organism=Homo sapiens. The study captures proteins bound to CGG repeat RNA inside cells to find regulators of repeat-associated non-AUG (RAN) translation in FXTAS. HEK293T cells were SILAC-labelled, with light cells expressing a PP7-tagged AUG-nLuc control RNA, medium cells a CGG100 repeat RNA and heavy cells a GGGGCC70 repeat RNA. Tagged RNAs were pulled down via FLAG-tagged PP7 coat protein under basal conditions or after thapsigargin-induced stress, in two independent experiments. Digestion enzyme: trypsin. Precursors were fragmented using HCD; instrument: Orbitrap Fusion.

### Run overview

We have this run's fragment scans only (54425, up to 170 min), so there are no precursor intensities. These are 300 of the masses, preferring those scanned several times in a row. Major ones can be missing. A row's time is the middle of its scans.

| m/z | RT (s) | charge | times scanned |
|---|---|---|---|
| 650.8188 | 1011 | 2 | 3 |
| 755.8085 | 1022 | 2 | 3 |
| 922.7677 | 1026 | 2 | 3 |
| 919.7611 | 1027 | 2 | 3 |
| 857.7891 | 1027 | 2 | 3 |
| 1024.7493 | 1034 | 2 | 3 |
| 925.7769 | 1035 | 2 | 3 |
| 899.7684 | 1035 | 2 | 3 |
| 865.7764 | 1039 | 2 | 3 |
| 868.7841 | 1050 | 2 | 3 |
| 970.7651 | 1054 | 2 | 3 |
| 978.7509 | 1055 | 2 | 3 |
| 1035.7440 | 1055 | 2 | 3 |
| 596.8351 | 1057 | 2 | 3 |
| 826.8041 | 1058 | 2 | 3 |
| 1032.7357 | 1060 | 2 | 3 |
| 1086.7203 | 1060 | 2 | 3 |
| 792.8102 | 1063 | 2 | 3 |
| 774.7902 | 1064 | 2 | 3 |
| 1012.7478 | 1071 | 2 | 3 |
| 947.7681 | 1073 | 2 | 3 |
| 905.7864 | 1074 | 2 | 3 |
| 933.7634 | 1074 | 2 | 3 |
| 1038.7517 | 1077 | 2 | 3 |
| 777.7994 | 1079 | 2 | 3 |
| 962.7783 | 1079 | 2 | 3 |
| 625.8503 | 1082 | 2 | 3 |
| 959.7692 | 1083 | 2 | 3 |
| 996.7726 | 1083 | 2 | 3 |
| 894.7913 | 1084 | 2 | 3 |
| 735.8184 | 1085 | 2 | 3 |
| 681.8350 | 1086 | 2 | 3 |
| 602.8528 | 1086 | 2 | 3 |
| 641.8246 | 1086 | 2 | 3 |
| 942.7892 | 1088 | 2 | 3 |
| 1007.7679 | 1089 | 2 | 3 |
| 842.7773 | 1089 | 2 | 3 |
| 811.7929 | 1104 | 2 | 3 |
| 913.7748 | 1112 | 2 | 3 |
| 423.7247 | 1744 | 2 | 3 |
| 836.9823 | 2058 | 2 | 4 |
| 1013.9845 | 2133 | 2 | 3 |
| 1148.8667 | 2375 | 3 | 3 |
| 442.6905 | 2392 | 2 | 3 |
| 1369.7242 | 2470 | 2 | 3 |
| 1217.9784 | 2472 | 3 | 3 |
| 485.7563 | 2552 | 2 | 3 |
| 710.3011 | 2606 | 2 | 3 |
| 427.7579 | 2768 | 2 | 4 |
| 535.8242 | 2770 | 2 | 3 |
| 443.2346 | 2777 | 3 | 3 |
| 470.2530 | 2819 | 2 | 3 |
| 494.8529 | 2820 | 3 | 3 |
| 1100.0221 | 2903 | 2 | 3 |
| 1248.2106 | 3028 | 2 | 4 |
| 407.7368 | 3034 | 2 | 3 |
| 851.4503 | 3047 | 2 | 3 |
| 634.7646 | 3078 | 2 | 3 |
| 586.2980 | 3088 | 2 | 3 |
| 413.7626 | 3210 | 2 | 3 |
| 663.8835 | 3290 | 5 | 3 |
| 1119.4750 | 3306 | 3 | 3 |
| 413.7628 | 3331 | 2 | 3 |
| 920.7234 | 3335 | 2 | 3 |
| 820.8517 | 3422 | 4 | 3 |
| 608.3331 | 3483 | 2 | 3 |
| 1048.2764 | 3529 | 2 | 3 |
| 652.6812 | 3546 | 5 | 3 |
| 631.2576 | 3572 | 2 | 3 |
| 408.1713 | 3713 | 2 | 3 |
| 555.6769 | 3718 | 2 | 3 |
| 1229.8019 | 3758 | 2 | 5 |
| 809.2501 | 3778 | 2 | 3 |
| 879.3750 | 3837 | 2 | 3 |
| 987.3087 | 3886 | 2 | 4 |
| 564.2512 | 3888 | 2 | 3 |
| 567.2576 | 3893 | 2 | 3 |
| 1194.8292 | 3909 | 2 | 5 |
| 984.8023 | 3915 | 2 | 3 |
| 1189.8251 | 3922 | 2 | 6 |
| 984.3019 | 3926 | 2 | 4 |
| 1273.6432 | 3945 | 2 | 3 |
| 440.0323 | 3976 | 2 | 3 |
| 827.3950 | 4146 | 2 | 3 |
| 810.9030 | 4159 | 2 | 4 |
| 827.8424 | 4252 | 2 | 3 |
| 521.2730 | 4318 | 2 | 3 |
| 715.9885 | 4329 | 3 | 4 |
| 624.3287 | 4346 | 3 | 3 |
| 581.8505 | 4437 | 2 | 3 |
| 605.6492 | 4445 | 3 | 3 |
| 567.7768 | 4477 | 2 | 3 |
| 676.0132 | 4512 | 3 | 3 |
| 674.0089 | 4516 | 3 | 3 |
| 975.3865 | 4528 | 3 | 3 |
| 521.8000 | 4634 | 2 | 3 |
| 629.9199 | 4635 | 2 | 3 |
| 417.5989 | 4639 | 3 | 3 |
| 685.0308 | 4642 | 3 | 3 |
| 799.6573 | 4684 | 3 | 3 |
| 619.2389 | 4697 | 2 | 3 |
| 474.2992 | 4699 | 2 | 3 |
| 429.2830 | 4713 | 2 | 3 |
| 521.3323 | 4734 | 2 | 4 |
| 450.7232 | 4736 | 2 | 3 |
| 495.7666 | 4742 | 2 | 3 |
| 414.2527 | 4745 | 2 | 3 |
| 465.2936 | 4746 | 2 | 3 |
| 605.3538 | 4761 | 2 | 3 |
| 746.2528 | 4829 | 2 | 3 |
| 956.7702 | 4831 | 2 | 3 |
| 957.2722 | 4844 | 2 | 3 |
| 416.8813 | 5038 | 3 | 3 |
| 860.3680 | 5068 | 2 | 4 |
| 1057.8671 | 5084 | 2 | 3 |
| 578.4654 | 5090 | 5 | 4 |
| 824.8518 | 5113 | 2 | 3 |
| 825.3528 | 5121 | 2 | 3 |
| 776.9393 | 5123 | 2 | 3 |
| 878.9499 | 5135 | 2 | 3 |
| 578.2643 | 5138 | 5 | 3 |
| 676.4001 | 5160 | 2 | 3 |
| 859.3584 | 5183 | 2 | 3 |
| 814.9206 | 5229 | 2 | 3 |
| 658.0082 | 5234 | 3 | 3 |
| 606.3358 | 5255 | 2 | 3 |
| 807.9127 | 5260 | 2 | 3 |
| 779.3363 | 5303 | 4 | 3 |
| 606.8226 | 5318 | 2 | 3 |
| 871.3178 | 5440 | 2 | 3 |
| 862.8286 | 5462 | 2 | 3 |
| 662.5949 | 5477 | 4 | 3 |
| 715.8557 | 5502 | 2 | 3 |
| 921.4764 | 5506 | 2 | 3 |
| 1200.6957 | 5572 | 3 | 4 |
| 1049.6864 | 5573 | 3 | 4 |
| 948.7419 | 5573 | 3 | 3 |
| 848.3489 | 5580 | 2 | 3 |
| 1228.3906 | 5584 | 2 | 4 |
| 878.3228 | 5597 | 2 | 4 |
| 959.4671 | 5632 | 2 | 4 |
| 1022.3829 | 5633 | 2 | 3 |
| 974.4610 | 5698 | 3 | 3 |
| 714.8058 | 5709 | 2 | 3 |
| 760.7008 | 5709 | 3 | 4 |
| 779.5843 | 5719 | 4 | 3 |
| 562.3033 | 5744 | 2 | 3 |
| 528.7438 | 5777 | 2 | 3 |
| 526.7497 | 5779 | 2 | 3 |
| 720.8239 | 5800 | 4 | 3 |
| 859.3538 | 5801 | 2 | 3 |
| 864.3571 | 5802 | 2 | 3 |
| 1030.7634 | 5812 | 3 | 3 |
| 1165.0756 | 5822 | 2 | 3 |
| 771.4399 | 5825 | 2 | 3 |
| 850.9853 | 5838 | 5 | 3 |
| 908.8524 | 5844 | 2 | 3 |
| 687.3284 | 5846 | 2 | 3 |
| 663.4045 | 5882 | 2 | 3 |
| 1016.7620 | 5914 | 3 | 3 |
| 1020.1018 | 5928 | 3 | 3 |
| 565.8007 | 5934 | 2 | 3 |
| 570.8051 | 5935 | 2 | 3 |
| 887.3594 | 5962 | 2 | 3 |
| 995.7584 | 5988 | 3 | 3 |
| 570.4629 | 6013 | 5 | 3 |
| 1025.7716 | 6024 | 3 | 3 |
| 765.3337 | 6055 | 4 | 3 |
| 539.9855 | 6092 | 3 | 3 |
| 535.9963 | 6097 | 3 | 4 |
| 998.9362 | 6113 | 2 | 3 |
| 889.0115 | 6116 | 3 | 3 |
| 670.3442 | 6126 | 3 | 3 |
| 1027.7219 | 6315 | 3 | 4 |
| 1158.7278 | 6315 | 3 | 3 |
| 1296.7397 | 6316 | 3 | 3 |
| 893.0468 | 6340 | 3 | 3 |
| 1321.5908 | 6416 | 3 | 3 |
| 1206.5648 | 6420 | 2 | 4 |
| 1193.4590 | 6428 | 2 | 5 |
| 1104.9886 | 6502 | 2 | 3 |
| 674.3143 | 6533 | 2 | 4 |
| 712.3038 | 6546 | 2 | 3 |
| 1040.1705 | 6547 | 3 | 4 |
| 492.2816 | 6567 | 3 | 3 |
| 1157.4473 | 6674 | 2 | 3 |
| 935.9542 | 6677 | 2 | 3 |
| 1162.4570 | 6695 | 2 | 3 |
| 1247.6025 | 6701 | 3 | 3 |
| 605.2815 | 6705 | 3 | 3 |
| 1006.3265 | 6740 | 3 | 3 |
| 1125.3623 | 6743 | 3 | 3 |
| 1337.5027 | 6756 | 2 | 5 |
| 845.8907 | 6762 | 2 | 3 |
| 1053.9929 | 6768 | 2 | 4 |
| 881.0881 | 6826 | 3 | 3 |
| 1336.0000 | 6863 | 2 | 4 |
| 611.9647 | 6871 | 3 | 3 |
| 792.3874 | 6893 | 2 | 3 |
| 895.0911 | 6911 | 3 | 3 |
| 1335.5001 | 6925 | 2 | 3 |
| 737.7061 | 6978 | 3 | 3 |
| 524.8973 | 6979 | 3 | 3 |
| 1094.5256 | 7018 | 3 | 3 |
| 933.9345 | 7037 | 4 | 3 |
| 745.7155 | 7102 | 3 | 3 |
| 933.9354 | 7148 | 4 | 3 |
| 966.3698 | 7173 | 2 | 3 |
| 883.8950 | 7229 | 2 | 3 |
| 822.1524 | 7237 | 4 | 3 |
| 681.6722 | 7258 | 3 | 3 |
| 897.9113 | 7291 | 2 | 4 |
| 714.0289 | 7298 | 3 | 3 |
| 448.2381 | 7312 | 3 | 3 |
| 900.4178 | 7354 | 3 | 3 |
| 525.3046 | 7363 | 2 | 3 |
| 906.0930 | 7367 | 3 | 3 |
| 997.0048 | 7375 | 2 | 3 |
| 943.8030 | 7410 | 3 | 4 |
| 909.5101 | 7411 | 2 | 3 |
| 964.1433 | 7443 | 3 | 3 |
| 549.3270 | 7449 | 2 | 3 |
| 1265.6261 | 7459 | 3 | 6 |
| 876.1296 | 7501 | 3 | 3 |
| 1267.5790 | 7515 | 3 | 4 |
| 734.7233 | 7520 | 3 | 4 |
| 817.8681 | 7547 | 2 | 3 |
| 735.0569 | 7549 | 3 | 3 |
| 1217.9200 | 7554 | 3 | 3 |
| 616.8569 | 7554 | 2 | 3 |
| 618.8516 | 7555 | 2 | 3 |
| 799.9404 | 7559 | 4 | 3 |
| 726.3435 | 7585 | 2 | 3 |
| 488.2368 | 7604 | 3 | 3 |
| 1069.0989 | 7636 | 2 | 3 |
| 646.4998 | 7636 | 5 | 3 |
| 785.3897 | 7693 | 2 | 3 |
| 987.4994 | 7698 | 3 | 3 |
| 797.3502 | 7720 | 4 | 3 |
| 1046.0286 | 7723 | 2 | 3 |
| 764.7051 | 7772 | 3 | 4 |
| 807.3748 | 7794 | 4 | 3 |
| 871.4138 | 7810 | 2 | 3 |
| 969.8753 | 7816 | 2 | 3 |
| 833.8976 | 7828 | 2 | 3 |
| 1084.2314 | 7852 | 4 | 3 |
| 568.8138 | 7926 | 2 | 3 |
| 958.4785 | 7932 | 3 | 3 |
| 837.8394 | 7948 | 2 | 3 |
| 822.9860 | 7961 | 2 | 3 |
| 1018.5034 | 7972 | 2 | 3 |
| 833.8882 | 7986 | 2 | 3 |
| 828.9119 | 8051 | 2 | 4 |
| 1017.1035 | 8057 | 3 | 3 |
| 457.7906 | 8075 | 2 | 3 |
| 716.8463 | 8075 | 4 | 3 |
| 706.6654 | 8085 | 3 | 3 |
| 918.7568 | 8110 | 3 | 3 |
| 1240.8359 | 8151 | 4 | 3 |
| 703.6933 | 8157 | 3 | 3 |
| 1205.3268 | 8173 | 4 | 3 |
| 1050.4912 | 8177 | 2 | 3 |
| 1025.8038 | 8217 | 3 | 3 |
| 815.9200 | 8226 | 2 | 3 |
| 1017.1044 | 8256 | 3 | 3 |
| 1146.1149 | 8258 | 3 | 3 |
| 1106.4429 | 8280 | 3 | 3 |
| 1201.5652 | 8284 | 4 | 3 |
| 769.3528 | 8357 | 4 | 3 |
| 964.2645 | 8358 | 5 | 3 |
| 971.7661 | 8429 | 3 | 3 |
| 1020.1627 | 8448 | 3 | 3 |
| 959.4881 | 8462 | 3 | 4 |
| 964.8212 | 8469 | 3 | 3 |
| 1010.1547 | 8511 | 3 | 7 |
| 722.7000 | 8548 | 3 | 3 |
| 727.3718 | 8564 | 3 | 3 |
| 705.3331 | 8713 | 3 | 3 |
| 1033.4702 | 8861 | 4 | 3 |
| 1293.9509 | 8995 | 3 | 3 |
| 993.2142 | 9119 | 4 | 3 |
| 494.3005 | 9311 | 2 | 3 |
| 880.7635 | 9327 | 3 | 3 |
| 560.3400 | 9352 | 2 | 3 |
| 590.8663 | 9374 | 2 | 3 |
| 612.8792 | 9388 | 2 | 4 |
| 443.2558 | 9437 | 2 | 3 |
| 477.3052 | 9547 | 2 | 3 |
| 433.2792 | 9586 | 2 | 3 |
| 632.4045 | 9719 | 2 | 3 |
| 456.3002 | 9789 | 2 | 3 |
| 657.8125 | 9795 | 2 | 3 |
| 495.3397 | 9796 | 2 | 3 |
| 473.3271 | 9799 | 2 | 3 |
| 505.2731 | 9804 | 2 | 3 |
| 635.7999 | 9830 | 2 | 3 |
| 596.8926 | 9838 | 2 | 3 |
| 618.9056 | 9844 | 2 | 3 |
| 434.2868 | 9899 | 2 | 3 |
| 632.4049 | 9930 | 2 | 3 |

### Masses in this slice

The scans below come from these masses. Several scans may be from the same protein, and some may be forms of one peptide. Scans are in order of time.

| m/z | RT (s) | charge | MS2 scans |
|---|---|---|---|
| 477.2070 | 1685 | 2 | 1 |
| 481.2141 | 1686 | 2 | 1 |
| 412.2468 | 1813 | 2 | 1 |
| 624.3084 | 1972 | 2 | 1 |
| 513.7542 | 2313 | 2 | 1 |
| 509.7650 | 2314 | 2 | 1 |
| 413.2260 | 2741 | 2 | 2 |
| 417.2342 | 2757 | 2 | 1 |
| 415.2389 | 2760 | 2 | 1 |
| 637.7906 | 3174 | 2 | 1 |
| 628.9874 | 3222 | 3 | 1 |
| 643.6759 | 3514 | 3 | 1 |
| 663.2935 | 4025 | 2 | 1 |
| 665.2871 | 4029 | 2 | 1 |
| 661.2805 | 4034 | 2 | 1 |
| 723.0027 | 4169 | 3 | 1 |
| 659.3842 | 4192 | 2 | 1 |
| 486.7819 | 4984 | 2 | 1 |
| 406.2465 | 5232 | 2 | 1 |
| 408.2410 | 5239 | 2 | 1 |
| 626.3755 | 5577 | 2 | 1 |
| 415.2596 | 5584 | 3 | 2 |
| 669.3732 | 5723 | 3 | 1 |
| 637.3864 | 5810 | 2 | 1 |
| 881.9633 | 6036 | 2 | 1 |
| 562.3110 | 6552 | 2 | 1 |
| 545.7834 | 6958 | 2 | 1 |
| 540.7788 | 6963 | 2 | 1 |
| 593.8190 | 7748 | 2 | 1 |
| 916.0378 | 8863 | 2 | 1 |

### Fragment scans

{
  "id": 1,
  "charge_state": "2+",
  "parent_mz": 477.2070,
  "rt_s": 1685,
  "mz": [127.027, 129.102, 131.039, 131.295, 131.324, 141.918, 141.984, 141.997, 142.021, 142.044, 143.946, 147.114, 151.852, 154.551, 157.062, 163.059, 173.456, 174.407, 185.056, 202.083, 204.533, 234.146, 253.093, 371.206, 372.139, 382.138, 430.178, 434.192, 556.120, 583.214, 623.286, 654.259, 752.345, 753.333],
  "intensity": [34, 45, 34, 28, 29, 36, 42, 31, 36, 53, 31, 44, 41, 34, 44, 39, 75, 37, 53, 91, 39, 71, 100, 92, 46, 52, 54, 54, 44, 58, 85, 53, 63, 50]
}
Match: SNEHDHSK, 98%
From: Peptidyl-prolyl cis-trans isomerase G (PPIG, Q13427)
Labelled peaks:
  129.102 y1-H2O
  147.114 y1
  185.056 b2-NH3
  202.083 b2
  234.146 y2
  371.206 y3
  382.138 int EHD
  583.214 b5
  623.286 y5
  752.345 y6

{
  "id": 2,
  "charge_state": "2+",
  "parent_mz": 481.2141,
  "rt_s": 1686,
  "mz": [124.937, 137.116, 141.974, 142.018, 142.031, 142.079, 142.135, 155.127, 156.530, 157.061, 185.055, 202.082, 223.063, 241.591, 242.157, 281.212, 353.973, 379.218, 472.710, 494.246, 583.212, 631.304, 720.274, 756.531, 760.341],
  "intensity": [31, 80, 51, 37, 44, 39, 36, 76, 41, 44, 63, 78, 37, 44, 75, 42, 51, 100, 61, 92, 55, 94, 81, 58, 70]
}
Compared with scan 1, this peptide measures about 8.01 Da heavier. The peaks in common include scan 1's b2 and b5. Shifted by that mass: that scan's y1 to 155.127, y2 to 242.157, y3 to 379.218, y5 to 631.304.
Match: SNEHDHSK[Label:13C(6)15N(2)], 99%
From: Peptidyl-prolyl cis-trans isomerase G (PPIG, Q13427)
Labelled peaks:
  137.116 y1-H2O
  155.127 y1
  185.055 b2-NH3
  202.082 b2
  242.157 y2
  379.218 y3
  494.246 y4
  583.212 b5
  631.304 y5
  720.274 b6
  760.341 y6

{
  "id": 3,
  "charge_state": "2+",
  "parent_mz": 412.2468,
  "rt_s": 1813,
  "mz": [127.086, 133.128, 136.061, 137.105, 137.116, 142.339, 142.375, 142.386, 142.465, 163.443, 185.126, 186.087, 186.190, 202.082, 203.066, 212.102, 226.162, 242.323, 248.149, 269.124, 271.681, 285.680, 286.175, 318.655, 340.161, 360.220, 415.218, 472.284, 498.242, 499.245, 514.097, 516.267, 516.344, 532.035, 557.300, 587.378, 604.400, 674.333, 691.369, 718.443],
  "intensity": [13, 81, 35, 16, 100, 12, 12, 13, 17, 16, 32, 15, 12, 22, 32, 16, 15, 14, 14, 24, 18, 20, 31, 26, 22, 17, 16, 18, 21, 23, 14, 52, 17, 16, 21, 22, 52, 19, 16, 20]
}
Match: K[Label:2H(4)]K[Label:2H(4)]GPNANS, 70%
From: Ubiquitin-like FUBI-ribosomal protein eS30 fusion protein (FAU, P62861), if the peptide is right
Labelled peaks:
  202.082 y2-H2O
  203.066 y2-NH3
  269.124 int GPN
  340.161 int GPNA
  516.344 b5-NH3
  587.378 b6-NH3
  604.400 b6
  674.333 y7-NH3
  691.369 y7
  718.443 b7

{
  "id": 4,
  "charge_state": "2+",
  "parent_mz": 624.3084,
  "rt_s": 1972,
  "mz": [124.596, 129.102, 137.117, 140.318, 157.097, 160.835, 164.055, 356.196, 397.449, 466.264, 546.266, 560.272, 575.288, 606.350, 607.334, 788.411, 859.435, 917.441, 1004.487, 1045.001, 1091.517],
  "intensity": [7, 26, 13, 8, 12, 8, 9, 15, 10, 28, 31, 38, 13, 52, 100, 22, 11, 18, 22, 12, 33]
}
Match: GVSSESSGDR[Label:13C(6)]EK[Label:2H(4)], 90%
From: Splicing factor 3B subunit 2 (SF3B2, Q13435)
Labelled peaks:
  129.102 a2
  157.097 b2
  546.266 y10++
  788.411 y7
  1004.487 y9
  1091.517 y10

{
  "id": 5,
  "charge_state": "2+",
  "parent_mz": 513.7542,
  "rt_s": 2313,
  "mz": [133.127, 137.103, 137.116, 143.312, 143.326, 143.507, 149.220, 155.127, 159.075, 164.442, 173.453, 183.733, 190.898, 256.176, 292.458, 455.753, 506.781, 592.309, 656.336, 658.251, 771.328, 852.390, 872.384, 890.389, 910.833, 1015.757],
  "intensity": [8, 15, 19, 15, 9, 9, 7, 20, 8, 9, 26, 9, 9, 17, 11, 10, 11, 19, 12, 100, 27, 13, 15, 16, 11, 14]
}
Match: SR[Label:13C(6)15N(4)]EC[Carbamidomethyl]DITK[Label:13C(6)15N(2)], 55%
From: Peptidyl-prolyl cis-trans isomerase G (PPIG, Q13427), if the peptide is right
Labelled peaks:
  137.116 y1-H2O
  155.127 y1
  256.176 y2
  658.251 b5
  872.384 b7

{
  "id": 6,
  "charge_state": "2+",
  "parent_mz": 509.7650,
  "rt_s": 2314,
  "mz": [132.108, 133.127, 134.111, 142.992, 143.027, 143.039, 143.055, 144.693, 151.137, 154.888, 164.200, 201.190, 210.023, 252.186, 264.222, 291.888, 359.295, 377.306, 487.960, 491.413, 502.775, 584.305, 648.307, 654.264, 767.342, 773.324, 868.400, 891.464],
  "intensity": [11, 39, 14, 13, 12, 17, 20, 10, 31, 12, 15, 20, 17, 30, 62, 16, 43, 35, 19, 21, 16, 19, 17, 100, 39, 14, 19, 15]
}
Match: SR[Label:13C(6)]EC[Carbamidomethyl]DITK[Label:2H(4)], 60%
From: Peptidyl-prolyl cis-trans isomerase G (PPIG, Q13427), if the peptide is right
Labelled peaks:
  133.127 y1-H2O
  134.111 y1-NH3
  151.137 y1
  252.186 y2
  654.264 b5
  767.342 b6
  868.400 b7

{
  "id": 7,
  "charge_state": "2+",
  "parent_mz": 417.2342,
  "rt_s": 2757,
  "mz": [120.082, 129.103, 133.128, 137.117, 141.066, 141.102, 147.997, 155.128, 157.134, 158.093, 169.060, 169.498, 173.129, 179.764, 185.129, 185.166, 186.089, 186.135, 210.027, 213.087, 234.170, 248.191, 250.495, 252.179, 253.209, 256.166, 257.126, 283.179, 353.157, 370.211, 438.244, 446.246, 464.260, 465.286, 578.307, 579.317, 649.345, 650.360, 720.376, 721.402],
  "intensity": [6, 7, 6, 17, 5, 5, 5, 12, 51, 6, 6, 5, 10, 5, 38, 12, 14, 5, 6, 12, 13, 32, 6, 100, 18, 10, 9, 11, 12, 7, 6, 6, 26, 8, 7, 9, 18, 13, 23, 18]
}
Match: LAANPDPK[Label:13C(6)15N(2)], 99%
From: Elongin-A (ELOA, Q14241)
Labelled peaks:
  137.117 y1-H2O
  155.128 y1
  157.134 a2
  158.093 int AN-CO
  185.129 b2
  186.089 int AN
  213.087 int PD
  234.170 y2-H2O
  252.179 y2
  256.166 b3
  257.126 int AAN
  370.211 b4
  446.246 y4-H2O
  464.260 y4
  578.307 y5
  649.345 y6
  720.376 y7

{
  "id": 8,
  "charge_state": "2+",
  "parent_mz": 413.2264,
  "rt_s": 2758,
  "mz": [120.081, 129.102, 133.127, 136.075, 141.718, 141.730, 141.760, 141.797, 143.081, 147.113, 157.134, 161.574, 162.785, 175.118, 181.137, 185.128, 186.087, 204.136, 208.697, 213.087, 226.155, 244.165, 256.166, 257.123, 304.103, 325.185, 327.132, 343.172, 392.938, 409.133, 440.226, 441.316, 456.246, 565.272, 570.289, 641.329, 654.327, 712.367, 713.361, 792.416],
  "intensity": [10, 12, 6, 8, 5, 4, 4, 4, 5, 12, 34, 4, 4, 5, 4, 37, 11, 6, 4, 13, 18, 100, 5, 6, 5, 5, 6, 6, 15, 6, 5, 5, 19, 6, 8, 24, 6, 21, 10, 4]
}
Against scan 7, this peptide measures about 8.02 Da lighter. Shared peaks include that scan's b2 and b3. Shifted by that mass: that scan's y1 to 147.113, y2 to 244.165, y4 to 456.246, y5 to 570.289, y6 to 641.329.
Match: LAANPDPK, 99%
From: Elongin-A (ELOA, Q14241)
Labelled peaks:
  129.102 y1-H2O
  143.081 int AA
  147.113 y1
  157.134 a2
  185.128 b2
  186.087 int AN
  213.087 int PD
  226.155 y2-H2O
  244.165 y2
  256.166 b3
  257.123 int AAN
  327.132 int NPD
  456.246 y4
  565.272 b6-NH3
  570.289 y5
  641.329 y6
  712.367 y7

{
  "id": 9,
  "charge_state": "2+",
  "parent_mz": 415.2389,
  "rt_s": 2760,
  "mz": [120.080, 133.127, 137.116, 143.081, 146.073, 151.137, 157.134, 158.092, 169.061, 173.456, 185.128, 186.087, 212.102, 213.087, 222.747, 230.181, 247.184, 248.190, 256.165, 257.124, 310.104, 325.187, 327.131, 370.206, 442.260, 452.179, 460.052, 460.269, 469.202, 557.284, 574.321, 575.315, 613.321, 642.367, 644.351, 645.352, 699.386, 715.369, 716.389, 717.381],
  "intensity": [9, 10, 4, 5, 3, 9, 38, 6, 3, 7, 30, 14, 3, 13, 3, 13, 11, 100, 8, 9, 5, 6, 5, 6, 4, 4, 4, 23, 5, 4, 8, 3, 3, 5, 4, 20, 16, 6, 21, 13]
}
Against scan 8, this peptide measures about 4.02 Da heavier. Shared peaks include scan 8's b2 and b3. Shifted by that mass: that scan's y1 to 151.137, y2 to 248.190, y4 to 460.269, y5 to 574.321, y6 to 645.352.
Match: LAANPDPK[Label:2H(4)], 99%
From: Elongin-A (ELOA, Q14241)
Labelled peaks:
  133.127 y1-H2O
  143.081 int AA
  151.137 y1
  157.134 a2
  158.092 int AN-CO
  185.128 b2
  186.087 int AN
  212.102 int NP
  213.087 int PD
  230.181 y2-H2O
  248.190 y2
  256.165 b3
  257.124 int AAN
  327.131 int NPD
  370.206 b4
  442.260 y4-H2O
  460.269 y4
  557.284 y5-NH3
  574.321 y5
  645.352 y6
  716.389 y7

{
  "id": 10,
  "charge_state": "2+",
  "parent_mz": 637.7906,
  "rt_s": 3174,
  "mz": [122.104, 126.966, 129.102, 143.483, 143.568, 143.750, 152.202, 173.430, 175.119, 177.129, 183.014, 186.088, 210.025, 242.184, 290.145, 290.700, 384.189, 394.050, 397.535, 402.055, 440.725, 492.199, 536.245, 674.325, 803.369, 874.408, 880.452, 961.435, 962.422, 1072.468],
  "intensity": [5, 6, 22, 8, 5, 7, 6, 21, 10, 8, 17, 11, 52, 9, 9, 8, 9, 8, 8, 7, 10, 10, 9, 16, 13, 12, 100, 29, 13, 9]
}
Match: GQQSAEEENFK[Label:13C(6)15N(2)], 99%
From: Mortality factor 4-like protein 2 (MORF4L2, Q15014)
Labelled peaks:
  186.088 b2
  536.245 y9-H2O++
  674.325 y5
  803.369 y6
  874.408 y7
  961.435 y8
  1072.468 y9-NH3

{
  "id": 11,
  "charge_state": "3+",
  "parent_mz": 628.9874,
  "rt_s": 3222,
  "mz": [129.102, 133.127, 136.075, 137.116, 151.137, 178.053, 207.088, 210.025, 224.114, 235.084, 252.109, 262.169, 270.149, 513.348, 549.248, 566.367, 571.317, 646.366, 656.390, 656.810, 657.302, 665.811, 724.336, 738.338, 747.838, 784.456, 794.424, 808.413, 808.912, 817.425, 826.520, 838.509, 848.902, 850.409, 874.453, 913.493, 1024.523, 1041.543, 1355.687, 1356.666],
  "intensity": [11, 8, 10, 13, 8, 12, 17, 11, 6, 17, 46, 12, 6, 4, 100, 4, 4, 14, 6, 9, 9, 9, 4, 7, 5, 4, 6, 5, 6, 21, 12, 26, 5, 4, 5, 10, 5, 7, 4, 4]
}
Match: HNPTVTGHQEQTYLQK[Label:2H(4)], 99%
From: La-related protein 4 (LARP4, Q71RC2)
Labelled peaks:
  133.127 y1-H2O
  136.075 imm. Y
  151.137 y1
  224.114 a2
  235.084 b2-NH3
  252.109 b2
  262.169 y2-NH3
  656.390 y5
  656.810 b12-H2O++
  657.302 b12-NH3++
  665.811 b12++
  738.338 b13-H2O++
  784.456 y6
  808.413 y14-H2O++
  808.912 y14-NH3++
  817.425 y14++
  874.453 y15++
  913.493 y7
  1024.523 y8-NH3
  1041.543 y8

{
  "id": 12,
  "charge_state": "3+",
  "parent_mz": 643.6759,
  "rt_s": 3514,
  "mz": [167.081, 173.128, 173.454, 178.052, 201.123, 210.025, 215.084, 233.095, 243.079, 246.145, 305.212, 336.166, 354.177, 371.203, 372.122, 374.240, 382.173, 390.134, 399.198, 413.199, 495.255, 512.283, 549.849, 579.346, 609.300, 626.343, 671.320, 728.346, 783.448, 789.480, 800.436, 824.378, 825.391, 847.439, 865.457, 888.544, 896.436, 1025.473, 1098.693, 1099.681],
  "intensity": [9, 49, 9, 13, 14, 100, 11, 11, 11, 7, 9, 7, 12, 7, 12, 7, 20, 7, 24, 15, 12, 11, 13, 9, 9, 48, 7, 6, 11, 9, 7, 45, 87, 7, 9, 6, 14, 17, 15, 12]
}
Match: SLEEDQEPIVSHQK[Label:2H(4)]PGK[Label:2H(4)], 75%
From: Elongin-A (ELOA, Q14241), if the peptide is right
Labelled peaks:
  173.128 a2
  201.123 b2
  305.212 y3
  549.849 y10++
  789.480 y7
  800.436 y14++
  888.544 y8
  1098.693 y10

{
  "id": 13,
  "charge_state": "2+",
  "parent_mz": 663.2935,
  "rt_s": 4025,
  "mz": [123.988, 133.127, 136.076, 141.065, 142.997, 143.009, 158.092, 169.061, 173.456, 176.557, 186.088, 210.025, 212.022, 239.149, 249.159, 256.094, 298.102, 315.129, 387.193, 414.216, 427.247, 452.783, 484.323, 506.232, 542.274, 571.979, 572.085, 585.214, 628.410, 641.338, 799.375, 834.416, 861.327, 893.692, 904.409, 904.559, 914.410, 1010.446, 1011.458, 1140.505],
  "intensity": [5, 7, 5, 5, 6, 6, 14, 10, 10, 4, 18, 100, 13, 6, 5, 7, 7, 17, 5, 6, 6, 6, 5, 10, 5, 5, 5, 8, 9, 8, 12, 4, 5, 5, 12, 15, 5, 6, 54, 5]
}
Match: NAEPDEQDFEK[Label:2H(4)], 99%
From: Elongin-A (ELOA, Q14241)
Labelled peaks:
  133.127 y1-H2O
  158.092 a2
  169.061 b2-NH3
  186.088 b2
  298.102 b3-NH3
  315.129 b3
  427.247 y3
  506.232 y8++
  542.274 y4
  585.214 int PDEQD
  799.375 y6
  914.410 y7
  1011.458 y8
  1140.505 y9

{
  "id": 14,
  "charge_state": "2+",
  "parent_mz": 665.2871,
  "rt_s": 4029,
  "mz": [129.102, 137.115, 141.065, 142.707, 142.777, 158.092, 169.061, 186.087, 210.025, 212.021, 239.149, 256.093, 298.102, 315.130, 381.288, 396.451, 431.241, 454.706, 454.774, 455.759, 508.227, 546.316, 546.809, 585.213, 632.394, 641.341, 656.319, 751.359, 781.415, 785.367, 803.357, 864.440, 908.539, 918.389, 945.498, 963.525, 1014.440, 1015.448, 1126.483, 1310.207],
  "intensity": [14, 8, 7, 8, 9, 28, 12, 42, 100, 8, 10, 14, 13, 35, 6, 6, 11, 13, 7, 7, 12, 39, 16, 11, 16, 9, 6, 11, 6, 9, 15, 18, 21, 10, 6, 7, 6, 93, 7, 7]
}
Relative to scan 13, this peptide measures about 3.99 Da heavier. Recurring here: scan 13's b2 and b3. Shifted by that mass, divided by the ion's charge: that scan's y3 to 431.241, y6 to 803.357, y7 to 918.389, y8 to 1015.448, y8++ to 508.227.
Match: NAEPDEQDFEK[Label:13C(6)15N(2)], 99%
From: Elongin-A (ELOA, Q14241)
Labelled peaks:
  137.115 y1-H2O
  158.092 a2
  169.061 b2-NH3
  186.087 b2
  298.102 b3-NH3
  315.130 b3
  431.241 y3
  508.227 y8++
  585.213 int PDEQD
  656.319 y5-H2O
  803.357 y6
  918.389 y7
  1015.448 y8
  1126.483 y9-H2O

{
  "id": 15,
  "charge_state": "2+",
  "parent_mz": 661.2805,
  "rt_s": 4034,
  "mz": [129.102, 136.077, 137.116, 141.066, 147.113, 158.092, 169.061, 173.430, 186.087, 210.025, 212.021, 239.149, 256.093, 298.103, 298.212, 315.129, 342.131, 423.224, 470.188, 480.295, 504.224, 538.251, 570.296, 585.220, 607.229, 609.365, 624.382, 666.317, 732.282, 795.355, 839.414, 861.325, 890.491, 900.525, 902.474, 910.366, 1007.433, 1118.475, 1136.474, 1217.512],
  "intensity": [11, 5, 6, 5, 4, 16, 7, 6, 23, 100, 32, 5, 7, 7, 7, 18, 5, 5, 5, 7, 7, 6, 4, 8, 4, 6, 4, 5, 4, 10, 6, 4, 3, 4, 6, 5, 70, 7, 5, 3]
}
Compared with scan 13, this peptide measures about 4.03 Da lighter. Shared peaks include that scan's b2 and b3. Shifted by that mass, divided by the ion's charge: scan 13's y3 to 423.224, y4 to 538.251, y6 to 795.355, y8 to 1007.433, y8++ to 504.224.
Match: NAEPDEQDFEK, 99%
From: Elongin-A (ELOA, Q14241)
Labelled peaks:
  129.102 y1-H2O
  147.113 y1
  158.092 a2
  169.061 b2-NH3
  186.087 b2
  298.103 b3-NH3
  315.129 b3
  342.131 int EPD
  423.224 y3
  470.188 int PDEQ
  504.224 y8++
  538.251 y4
  585.220 int PDEQD
  666.317 y5
  732.282 int PDEQDF
  795.355 y6
  1007.433 y8
  1118.475 y9-H2O
  1136.474 y9

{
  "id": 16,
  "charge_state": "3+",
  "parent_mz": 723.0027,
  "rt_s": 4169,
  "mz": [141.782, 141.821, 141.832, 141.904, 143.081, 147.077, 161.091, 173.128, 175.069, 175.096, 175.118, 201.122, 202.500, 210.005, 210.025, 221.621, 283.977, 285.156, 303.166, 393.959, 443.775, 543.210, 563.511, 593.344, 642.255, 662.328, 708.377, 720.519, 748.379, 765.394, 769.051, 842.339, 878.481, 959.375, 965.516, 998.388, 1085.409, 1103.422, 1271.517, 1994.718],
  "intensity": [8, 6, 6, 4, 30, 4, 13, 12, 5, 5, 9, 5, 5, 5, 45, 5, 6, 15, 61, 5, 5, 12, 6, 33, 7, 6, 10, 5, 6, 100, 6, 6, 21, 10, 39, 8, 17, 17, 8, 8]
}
Match: SSGGSEHSTEGSVSLGDGQLNR[Label:13C(6)], 90%
From: La-related protein 4 (LARP4, Q71RC2)
Labelled peaks:
  147.077 a2
  173.128 int SL-CO
  175.069 b2
  201.122 int SL
  543.210 b12-H2O++
  593.344 y5
  642.255 b7
  708.377 y6
  748.379 y7-NH3
  765.394 y7
  878.481 y8
  959.375 b10
  965.516 y9
  998.388 b11-H2O
  1085.409 b12-H2O
  1103.422 b12
  1271.517 b14-H2O

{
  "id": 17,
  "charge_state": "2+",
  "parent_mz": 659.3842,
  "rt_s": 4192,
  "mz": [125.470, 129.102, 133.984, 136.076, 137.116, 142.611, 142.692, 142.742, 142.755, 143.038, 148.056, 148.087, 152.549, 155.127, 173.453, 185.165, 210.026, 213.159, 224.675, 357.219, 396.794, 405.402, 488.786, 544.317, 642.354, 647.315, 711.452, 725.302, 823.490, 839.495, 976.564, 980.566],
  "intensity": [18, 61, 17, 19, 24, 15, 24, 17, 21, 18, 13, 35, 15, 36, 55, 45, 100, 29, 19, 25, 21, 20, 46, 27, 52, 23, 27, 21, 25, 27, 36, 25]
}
Match: VLEHQLLQTTK[Label:13C(6)15N(2)], 99%
From: Thioredoxin domain-containing protein 9 (TXNDC9, O14530)
Labelled peaks:
  137.116 y1-H2O
  155.127 y1
  185.165 a2
  213.159 b2
  357.219 y3
  488.786 y8++
  711.452 y6
  839.495 y7
  976.564 y8

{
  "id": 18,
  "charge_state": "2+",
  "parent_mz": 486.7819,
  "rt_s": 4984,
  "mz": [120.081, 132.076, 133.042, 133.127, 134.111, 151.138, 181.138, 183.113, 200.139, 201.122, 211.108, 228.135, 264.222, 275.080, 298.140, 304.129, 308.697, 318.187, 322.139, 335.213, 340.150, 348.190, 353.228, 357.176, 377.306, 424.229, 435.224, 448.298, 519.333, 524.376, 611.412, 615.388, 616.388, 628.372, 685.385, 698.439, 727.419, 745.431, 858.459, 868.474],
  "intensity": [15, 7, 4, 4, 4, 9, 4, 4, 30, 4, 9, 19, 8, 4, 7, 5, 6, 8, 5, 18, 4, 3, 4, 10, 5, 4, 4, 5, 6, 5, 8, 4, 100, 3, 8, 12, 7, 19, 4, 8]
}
Match: NLEPALPGR[Label:13C(6)], 99%
From: Mortality factor 4-like protein 2 (MORF4L2, Q15014)
Labelled peaks:
  181.138 y1
  200.139 a2
  211.108 b2-NH3
  228.135 b2
  298.140 int EPA
  308.697 y6++
  318.187 y3-NH3
  335.213 y3
  340.150 b3-NH3
  357.176 b3
  448.298 y4
  519.333 y5
  616.388 y6
  727.419 y7-H2O
  745.431 y7

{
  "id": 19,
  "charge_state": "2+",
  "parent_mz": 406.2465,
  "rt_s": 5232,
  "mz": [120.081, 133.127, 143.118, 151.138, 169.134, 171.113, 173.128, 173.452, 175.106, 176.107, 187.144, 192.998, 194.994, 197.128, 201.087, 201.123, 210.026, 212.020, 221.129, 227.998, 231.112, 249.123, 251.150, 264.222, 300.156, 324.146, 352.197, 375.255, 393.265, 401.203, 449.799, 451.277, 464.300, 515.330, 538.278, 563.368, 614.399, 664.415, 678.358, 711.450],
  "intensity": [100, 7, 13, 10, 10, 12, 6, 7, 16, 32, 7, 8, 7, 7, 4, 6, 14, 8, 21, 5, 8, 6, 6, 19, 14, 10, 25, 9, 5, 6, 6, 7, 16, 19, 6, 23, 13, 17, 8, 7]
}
Match: FTVAELK[Label:2H(4)], 99%
From: Splicing factor 3B subunit 2 (SF3B2, Q13435)
Labelled peaks:
  120.081 imm. F
  133.127 y1-H2O
  143.118 int VA-CO
  151.138 y1
  171.113 int VA
  173.128 int TV-CO
  201.087 int AE
  201.123 int TV
  221.129 a2
  231.112 b2-H2O
  249.123 b2
  264.222 y2
  300.156 int VAE
  375.255 y3-H2O
  393.265 y3
  401.203 int TVAE
  464.300 y4
  563.368 y5
  664.415 y6

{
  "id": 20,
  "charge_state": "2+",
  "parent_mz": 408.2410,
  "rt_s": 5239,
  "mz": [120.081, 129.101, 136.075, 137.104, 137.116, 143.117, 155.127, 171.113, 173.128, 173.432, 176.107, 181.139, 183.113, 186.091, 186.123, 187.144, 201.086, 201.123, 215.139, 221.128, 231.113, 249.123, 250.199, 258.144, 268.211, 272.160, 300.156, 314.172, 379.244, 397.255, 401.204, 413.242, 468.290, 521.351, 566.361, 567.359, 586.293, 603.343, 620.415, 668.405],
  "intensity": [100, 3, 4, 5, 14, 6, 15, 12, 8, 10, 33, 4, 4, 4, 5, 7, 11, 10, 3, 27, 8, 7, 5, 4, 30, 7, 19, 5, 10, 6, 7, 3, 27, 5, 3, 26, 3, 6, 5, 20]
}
Compared with scan 19, this peptide measures about 3.99 Da heavier. Recurring here: scan 19's b2. Moved by the same mass: that scan's y1 to 155.127, y2 to 268.211, y3 to 397.255, y4 to 468.290, y5 to 567.359.
Match: FTVAELK[Label:13C(6)15N(2)], 99%
From: Splicing factor 3B subunit 2 (SF3B2, Q13435)
Labelled peaks:
  120.081 imm. F
  137.116 y1-H2O
  143.117 int VA-CO
  155.127 y1
  171.113 int VA
  173.128 int TV-CO
  183.113 int TV-H2O
  201.086 int AE
  201.123 int TV
  221.128 a2
  231.113 b2-H2O
  249.123 b2
  250.199 y2-H2O
  268.211 y2
  272.160 int TVA
  300.156 int VAE
  314.172 int AEL
  379.244 y3-H2O
  397.255 y3
  401.204 int TVAE
  413.242 int VAEL
  468.290 y4
  567.359 y5
  668.405 y6

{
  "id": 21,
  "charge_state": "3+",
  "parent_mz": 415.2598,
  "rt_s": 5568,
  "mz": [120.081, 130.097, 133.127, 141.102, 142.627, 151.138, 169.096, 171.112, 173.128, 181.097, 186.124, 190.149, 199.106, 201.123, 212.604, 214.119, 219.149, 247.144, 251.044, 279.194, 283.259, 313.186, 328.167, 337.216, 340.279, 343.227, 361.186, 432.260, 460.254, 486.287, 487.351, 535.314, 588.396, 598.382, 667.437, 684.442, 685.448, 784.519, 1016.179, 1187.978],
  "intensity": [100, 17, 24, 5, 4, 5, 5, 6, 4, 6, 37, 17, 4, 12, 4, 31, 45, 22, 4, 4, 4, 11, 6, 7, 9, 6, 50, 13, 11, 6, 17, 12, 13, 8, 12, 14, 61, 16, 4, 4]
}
Match: FVNVVPTFGK[Label:2H(4)]K[Label:2H(4)], 99%
From: Ubiquitin-like FUBI-ribosomal protein eS30 fusion protein (FAU, P62861)
Labelled peaks:
  120.081 imm. F
  133.127 y1-H2O
  151.138 y1
  171.112 int PT-CO
  181.097 int PT-H2O
  186.124 int VN-CO
  190.149 int GK[Label:2H(4)]
  199.106 int PT
  214.119 int VN
  219.149 a2
  247.144 b2
  283.259 y2
  313.186 int VNV
  337.216 int FGK[Label:2H(4)]
  340.279 y3
  343.227 y6++
  361.186 b3
  432.260 a4
  460.254 b4
  487.351 y4
  535.314 int PTFGK[Label:2H(4)]
  588.396 y5
  667.437 y6-H2O
  685.448 y6
  784.519 y7

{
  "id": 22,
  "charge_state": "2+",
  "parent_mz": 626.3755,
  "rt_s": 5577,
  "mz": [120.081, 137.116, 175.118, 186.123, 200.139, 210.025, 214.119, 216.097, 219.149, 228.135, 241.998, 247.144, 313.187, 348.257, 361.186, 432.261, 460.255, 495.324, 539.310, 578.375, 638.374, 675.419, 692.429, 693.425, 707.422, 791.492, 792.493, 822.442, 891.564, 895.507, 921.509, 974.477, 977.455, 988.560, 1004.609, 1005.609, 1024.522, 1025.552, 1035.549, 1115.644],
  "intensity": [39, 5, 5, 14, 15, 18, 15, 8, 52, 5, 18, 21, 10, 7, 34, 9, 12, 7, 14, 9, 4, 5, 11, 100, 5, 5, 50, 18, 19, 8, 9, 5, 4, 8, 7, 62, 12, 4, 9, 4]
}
Compared with scan 21, the neutral mass is about 7.98 Da heavier. Recurring here: scan 21's b2, b3 and b4. Moved by the same mass: that scan's y3 to 348.257, y4 to 495.324, y6 to 693.425, y7 to 792.493.
Match: FVNVVPTFGK[Label:13C(6)15N(2)]K[Label:13C(6)15N(2)], 99%
From: Ubiquitin-like FUBI-ribosomal protein eS30 fusion protein (FAU, P62861)
Labelled peaks:
  120.081 imm. F
  137.116 y1-H2O
  186.123 int VN-CO
  214.119 int VN
  219.149 a2
  247.144 b2
  313.187 int VNV
  348.257 y3
  361.186 b3
  432.261 a4
  460.255 b4
  495.324 y4
  539.310 int PTFGK[Label:13C(6)15N(2)]
  675.419 y6-H2O
  693.425 y6
  792.493 y7
  891.564 y8
  1005.609 y9

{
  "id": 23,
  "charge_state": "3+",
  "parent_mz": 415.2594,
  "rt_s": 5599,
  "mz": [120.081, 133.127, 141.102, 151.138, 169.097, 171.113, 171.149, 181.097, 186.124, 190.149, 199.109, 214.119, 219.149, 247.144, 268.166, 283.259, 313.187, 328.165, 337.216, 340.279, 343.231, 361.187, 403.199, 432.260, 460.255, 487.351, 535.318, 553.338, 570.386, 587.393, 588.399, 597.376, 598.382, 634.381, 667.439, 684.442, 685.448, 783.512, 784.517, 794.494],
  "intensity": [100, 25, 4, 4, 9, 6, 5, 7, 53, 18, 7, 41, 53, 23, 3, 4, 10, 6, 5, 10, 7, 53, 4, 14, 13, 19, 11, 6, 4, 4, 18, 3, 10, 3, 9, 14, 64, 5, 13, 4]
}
The same precursor as scan 21. Recurring here: scan 21's y1, y2, y3, y4, y5, y6, y6++ and y7.
Match: FVNVVPTFGK[Label:2H(4)]K[Label:2H(4)], 99%
From: Ubiquitin-like FUBI-ribosomal protein eS30 fusion protein (FAU, P62861)
Labelled peaks:
  120.081 imm. F
  133.127 y1-H2O
  151.138 y1
  171.113 int PT-CO
  181.097 int PT-H2O
  186.124 int VN-CO
  190.149 int GK[Label:2H(4)]
  199.109 int PT
  214.119 int VN
  219.149 a2
  247.144 b2
  283.259 y2
  313.187 int VNV
  337.216 int FGK[Label:2H(4)]
  340.279 y3
  343.231 y6++
  361.187 b3
  403.199 int PTFG
  432.260 a4
  460.255 b4
  487.351 y4
  535.318 int PTFGK[Label:2H(4)]
  570.386 y5-H2O
  588.399 y5
  667.439 y6-H2O
  685.448 y6
  784.517 y7

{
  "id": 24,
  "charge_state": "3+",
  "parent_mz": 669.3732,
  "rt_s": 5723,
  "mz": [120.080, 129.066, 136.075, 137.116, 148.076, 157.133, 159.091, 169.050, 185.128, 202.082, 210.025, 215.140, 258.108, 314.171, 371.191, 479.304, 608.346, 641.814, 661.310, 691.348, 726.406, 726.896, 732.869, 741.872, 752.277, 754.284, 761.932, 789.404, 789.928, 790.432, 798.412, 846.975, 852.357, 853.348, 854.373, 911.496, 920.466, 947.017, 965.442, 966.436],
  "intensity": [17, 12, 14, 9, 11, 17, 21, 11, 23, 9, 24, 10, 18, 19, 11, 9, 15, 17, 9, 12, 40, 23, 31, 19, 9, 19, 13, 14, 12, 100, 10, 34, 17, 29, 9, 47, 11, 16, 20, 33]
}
Match: LAEIGAPIQGNR[Label:13C(6)]EELVER[Label:13C(6)], 90%
From: Splicing factor 3B subunit 2 (SF3B2, Q13435)
Labelled peaks:
  157.133 a2
  185.128 b2
  314.171 b3
  371.191 int AEIG
  726.406 y12++
  761.932 y13++
  790.432 y14++
  846.975 y15++
  911.496 y16++
  947.017 y17++

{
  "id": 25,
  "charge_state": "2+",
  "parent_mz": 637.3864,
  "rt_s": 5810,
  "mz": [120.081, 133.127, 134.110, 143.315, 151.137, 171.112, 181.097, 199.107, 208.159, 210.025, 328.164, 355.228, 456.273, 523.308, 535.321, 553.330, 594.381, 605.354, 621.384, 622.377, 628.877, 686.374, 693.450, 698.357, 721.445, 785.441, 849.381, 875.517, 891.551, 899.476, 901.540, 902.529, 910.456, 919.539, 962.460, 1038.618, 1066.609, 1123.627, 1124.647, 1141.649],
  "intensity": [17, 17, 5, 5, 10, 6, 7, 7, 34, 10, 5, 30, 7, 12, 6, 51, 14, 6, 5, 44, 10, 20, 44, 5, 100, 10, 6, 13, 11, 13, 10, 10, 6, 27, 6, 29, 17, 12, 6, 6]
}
Match: R[Label:13C(6)]FVNVVPTFGK[Label:2H(4)], 99%
From: Ubiquitin-like FUBI-ribosomal protein eS30 fusion protein (FAU, P62861)
Labelled peaks:
  120.081 imm. F
  133.127 y1-H2O
  134.110 y1-NH3
  151.137 y1
  171.112 int PT-CO
  181.097 int PT-H2O
  199.107 int PT
  208.159 y2
  355.228 y3
  456.273 y4
  523.308 b4
  535.321 y5-H2O
  553.330 y5
  594.381 a5
  605.354 b5-NH3
  622.377 b5
  628.877 precursor-NH3++
  693.450 a6
  721.445 b6
  891.551 a8
  901.540 b8-H2O
  902.529 b8-NH3
  919.539 b8
  1038.618 a9
  1066.609 b9
  1123.627 b10

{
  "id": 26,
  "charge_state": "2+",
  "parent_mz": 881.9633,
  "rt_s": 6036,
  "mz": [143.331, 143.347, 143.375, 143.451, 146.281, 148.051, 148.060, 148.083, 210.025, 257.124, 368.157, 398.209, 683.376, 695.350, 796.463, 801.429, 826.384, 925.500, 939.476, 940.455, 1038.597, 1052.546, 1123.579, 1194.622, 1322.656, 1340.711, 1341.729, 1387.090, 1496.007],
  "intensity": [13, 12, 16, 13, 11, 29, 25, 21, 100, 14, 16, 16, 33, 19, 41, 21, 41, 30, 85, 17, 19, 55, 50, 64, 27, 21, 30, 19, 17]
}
Match: LAQQQAALLMQQEER[Label:13C(6)], 90%
From: Splicing factor 3B subunit 2 (SF3B2, Q13435)
Labelled peaks:
  695.350 y5
  826.384 y6
  939.476 y7
  1052.546 y8
  1123.579 y9
  1194.622 y10

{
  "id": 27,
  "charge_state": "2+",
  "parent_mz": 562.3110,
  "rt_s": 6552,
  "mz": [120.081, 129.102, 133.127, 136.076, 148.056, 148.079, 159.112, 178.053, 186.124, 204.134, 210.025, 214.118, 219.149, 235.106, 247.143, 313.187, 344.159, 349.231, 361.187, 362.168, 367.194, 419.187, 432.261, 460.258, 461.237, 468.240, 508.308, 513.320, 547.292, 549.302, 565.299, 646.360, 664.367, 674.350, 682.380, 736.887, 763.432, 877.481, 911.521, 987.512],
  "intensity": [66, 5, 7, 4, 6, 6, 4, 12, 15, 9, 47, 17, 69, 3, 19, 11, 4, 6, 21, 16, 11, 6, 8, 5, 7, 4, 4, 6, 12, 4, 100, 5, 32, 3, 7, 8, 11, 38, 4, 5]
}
Match: no confident match

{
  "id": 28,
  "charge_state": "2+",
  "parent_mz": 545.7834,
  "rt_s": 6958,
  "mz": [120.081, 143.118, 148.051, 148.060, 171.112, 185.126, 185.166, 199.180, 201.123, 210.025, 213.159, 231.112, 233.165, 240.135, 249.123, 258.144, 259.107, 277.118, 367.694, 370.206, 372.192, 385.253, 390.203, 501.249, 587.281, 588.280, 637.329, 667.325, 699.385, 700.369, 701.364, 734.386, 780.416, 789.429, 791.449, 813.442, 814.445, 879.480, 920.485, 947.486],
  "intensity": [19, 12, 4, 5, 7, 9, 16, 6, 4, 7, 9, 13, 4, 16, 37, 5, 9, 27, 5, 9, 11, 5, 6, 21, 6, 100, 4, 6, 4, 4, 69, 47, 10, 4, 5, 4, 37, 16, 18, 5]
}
Match: EFLLSMANR[Label:13C(6)15N(4)], 99%
From: Peptidyl-prolyl cis-trans isomerase G (PPIG, Q13427)
Labelled peaks:
  120.081 imm. F
  185.126 y1
  201.123 int LS
  249.123 a2
  259.107 b2-H2O
  277.118 b2
  370.206 y3
  372.192 b3-H2O
  390.203 b3
  501.249 y4
  588.280 y5
  701.364 y6
  814.445 y7

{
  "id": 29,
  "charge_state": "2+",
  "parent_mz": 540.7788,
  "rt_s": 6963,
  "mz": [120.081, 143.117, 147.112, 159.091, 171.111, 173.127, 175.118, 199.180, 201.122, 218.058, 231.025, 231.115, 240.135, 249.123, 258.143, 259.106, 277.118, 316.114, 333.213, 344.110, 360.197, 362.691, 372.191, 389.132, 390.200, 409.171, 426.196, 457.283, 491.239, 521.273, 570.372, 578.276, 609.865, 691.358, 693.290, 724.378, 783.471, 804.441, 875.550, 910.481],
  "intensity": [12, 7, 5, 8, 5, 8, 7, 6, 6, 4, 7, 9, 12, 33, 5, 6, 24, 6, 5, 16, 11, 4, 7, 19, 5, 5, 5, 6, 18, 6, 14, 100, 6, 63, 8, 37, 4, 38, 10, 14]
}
Against scan 28, this peptide measures about 10.01 Da lighter. Recurring here: scan 28's b2 and b3. Shifted by that mass: scan 28's y1 to 175.118, y3 to 360.197, y4 to 491.239, y5 to 578.276, y6 to 691.358.
Match: EFLLSMANR, 99%
From: Peptidyl-prolyl cis-trans isomerase G (PPIG, Q13427)
Labelled peaks:
  120.081 imm. F
  173.127 int LS-CO
  175.118 y1
  201.122 int LS
  249.123 a2
  259.106 b2-H2O
  277.118 b2
  360.197 y3
  372.191 b3-H2O
  390.200 b3
  491.239 y4
  578.276 y5
  691.358 y6
  804.441 y7

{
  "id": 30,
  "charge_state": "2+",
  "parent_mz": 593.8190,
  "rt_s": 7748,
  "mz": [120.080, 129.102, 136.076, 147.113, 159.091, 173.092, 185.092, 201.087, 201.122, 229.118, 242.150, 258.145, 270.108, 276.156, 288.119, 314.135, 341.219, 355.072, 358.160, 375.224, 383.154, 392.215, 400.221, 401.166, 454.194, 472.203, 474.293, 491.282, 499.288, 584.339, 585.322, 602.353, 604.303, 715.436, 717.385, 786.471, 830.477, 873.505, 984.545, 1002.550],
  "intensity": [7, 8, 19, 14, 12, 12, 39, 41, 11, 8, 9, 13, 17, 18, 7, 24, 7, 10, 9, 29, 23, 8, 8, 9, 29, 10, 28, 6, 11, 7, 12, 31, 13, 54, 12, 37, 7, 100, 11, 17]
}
Match: [Acetyl]-AAESALQVVEK, 99%
From: Elongin-A (ELOA, Q14241)
Labelled peaks:
  129.102 y1-H2O
  147.113 y1
  173.092 int AE-CO
  185.092 b2
  201.087 int AE
  201.122 int VE-CO
  229.118 int VE
  242.150 int LQ
  258.145 y2-H2O
  270.108 int AES-H2O
  276.156 y2
  288.119 int AES
  314.135 b3
  341.219 int LQV
  375.224 y3
  383.154 b4-H2O
  400.221 int SALQ
  401.166 b4
  454.194 b5-H2O
  472.203 b5
  474.293 y4
  584.339 y5-H2O
  585.322 y5-NH3
  602.353 y5
  715.436 y6
  786.471 y7
  873.505 y8
  984.545 y9-H2O
  1002.550 y9

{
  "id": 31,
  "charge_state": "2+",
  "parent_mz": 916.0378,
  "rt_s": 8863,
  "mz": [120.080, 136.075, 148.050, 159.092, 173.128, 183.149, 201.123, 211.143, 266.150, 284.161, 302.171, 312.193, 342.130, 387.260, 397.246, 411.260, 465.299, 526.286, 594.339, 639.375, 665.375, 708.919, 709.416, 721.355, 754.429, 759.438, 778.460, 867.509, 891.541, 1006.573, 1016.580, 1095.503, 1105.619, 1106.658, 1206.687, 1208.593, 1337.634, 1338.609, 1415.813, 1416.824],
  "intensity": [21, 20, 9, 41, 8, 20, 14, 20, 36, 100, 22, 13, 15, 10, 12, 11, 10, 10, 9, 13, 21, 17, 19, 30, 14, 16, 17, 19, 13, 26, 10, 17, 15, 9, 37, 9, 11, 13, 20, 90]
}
Match: LSTLPITVDILAETGVGK[Label:2H(4)], 99%
From: Elongin-A (ELOA, Q14241)
Labelled peaks:
  173.128 a2
  183.149 int LP-CO
  201.123 b2
  211.143 int LP
  284.161 b3-H2O
  302.171 b3
  312.193 int TLP
  397.246 b4-H2O
  411.260 int PITV
  465.299 y5
  526.286 int PITVD
  594.339 y6
  639.375 int PITVDI
  665.375 y7
  708.919 y14++
  709.416 y14++ iso1
  778.460 y8
  891.541 y9
  1006.573 y10
  1206.687 y12
  1416.824 y14

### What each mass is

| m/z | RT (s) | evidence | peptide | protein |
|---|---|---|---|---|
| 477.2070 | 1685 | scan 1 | SNEHDHSK | PPIG |
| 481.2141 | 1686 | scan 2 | SNEHDHSK[Label:13C(6)15N(2)] | PPIG |
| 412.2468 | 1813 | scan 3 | K[Label:2H(4)]K[Label:2H(4)]GPNANS (uncertain) | FAU, if the peptide is right |
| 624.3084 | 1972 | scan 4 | GVSSESSGDR[Label:13C(6)]EK[Label:2H(4)] | SF3B2 |
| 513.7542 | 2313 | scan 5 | SR[Label:13C(6)15N(4)]EC[Carbamidomethyl]DITK[Label:13C(6)15N(2)] (uncertain) | PPIG, if the peptide is right |
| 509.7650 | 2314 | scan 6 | SR[Label:13C(6)]EC[Carbamidomethyl]DITK[Label:2H(4)] (uncertain) | PPIG, if the peptide is right |
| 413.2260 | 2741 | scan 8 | LAANPDPK | ELOA |
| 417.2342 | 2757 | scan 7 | LAANPDPK[Label:13C(6)15N(2)] | ELOA |
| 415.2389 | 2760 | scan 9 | LAANPDPK[Label:2H(4)] | ELOA |
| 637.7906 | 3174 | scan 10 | GQQSAEEENFK[Label:13C(6)15N(2)] | MORF4L2 |
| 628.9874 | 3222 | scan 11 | HNPTVTGHQEQTYLQK[Label:2H(4)] | LARP4 |
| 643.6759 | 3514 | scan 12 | SLEEDQEPIVSHQK[Label:2H(4)]PGK[Label:2H(4)] (uncertain) | ELOA, if the peptide is right |
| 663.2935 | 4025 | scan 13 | NAEPDEQDFEK[Label:2H(4)] | ELOA |
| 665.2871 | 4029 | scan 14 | NAEPDEQDFEK[Label:13C(6)15N(2)] | ELOA |
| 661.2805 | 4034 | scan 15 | NAEPDEQDFEK | ELOA |
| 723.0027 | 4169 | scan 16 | SSGGSEHSTEGSVSLGDGQLNR[Label:13C(6)] | LARP4 |
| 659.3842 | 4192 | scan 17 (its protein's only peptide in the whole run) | VLEHQLLQTTK[Label:13C(6)15N(2)] | TXNDC9 (rests on one peptide) |
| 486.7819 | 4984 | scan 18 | NLEPALPGR[Label:13C(6)] | MORF4L2 |
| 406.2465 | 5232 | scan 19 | FTVAELK[Label:2H(4)] | SF3B2 |
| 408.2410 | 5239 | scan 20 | FTVAELK[Label:13C(6)15N(2)] | SF3B2 |
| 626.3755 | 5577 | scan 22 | FVNVVPTFGK[Label:13C(6)15N(2)]K[Label:13C(6)15N(2)] | FAU |
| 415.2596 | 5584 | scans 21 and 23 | FVNVVPTFGK[Label:2H(4)]K[Label:2H(4)] | FAU |
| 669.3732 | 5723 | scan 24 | LAEIGAPIQGNR[Label:13C(6)]EELVER[Label:13C(6)] | SF3B2 |
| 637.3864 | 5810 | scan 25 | R[Label:13C(6)]FVNVVPTFGK[Label:2H(4)] | FAU |
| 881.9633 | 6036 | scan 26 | LAQQQAALLMQQEER[Label:13C(6)] | SF3B2 |
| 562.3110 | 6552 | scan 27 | no label | - |
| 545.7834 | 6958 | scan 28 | EFLLSMANR[Label:13C(6)15N(4)] | PPIG |
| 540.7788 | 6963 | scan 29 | EFLLSMANR | PPIG |
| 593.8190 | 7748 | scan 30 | [Acetyl]-AAESALQVVEK | ELOA |
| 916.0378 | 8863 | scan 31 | LSTLPITVDILAETGVGK[Label:2H(4)] | ELOA |

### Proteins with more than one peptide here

- Scans 1, 2, 28 and 29: 2 peptides of Peptidyl-prolyl cis-trans isomerase G (PPIG, Q13427). These scans cover residues 107-115 and 527-534 of its 754 residues. Scans 5 and 6 may belong here too.
- Scans 4, 19, 20, 24 and 26: 4 peptides of Splicing factor 3B subunit 2 (SF3B2, Q13435). These scans cover residues 36-53, 149-163, 341-352 and 460-466 of its 895 residues.
- Scans 7, 8, 9, 13, 14, 15, 30 and 31: 4 peptides of Elongin-A (ELOA, Q14241). These scans cover residues 2-12, 17-24, 33-50 and 81-91 of its 772 residues. Scan 12 may belong here too.
- Scans 10 and 18: 2 peptides of Mortality factor 4-like protein 2 (MORF4L2, Q15014). These scans cover residues 12-22 and 50-58 of its 288 residues.
- Scans 11 and 16: 2 peptides of La-related protein 4 (LARP4, Q71RC2). These scans cover residues 381-402 and 413-428 of its 724 residues.
- Scans 21, 22, 23 and 25: 2 peptides of Ubiquitin-like FUBI-ribosomal protein eS30 fusion protein (FAU, P62861). These scans cover residues 115-126 of its 133 residues. Scan 3 may belong here too.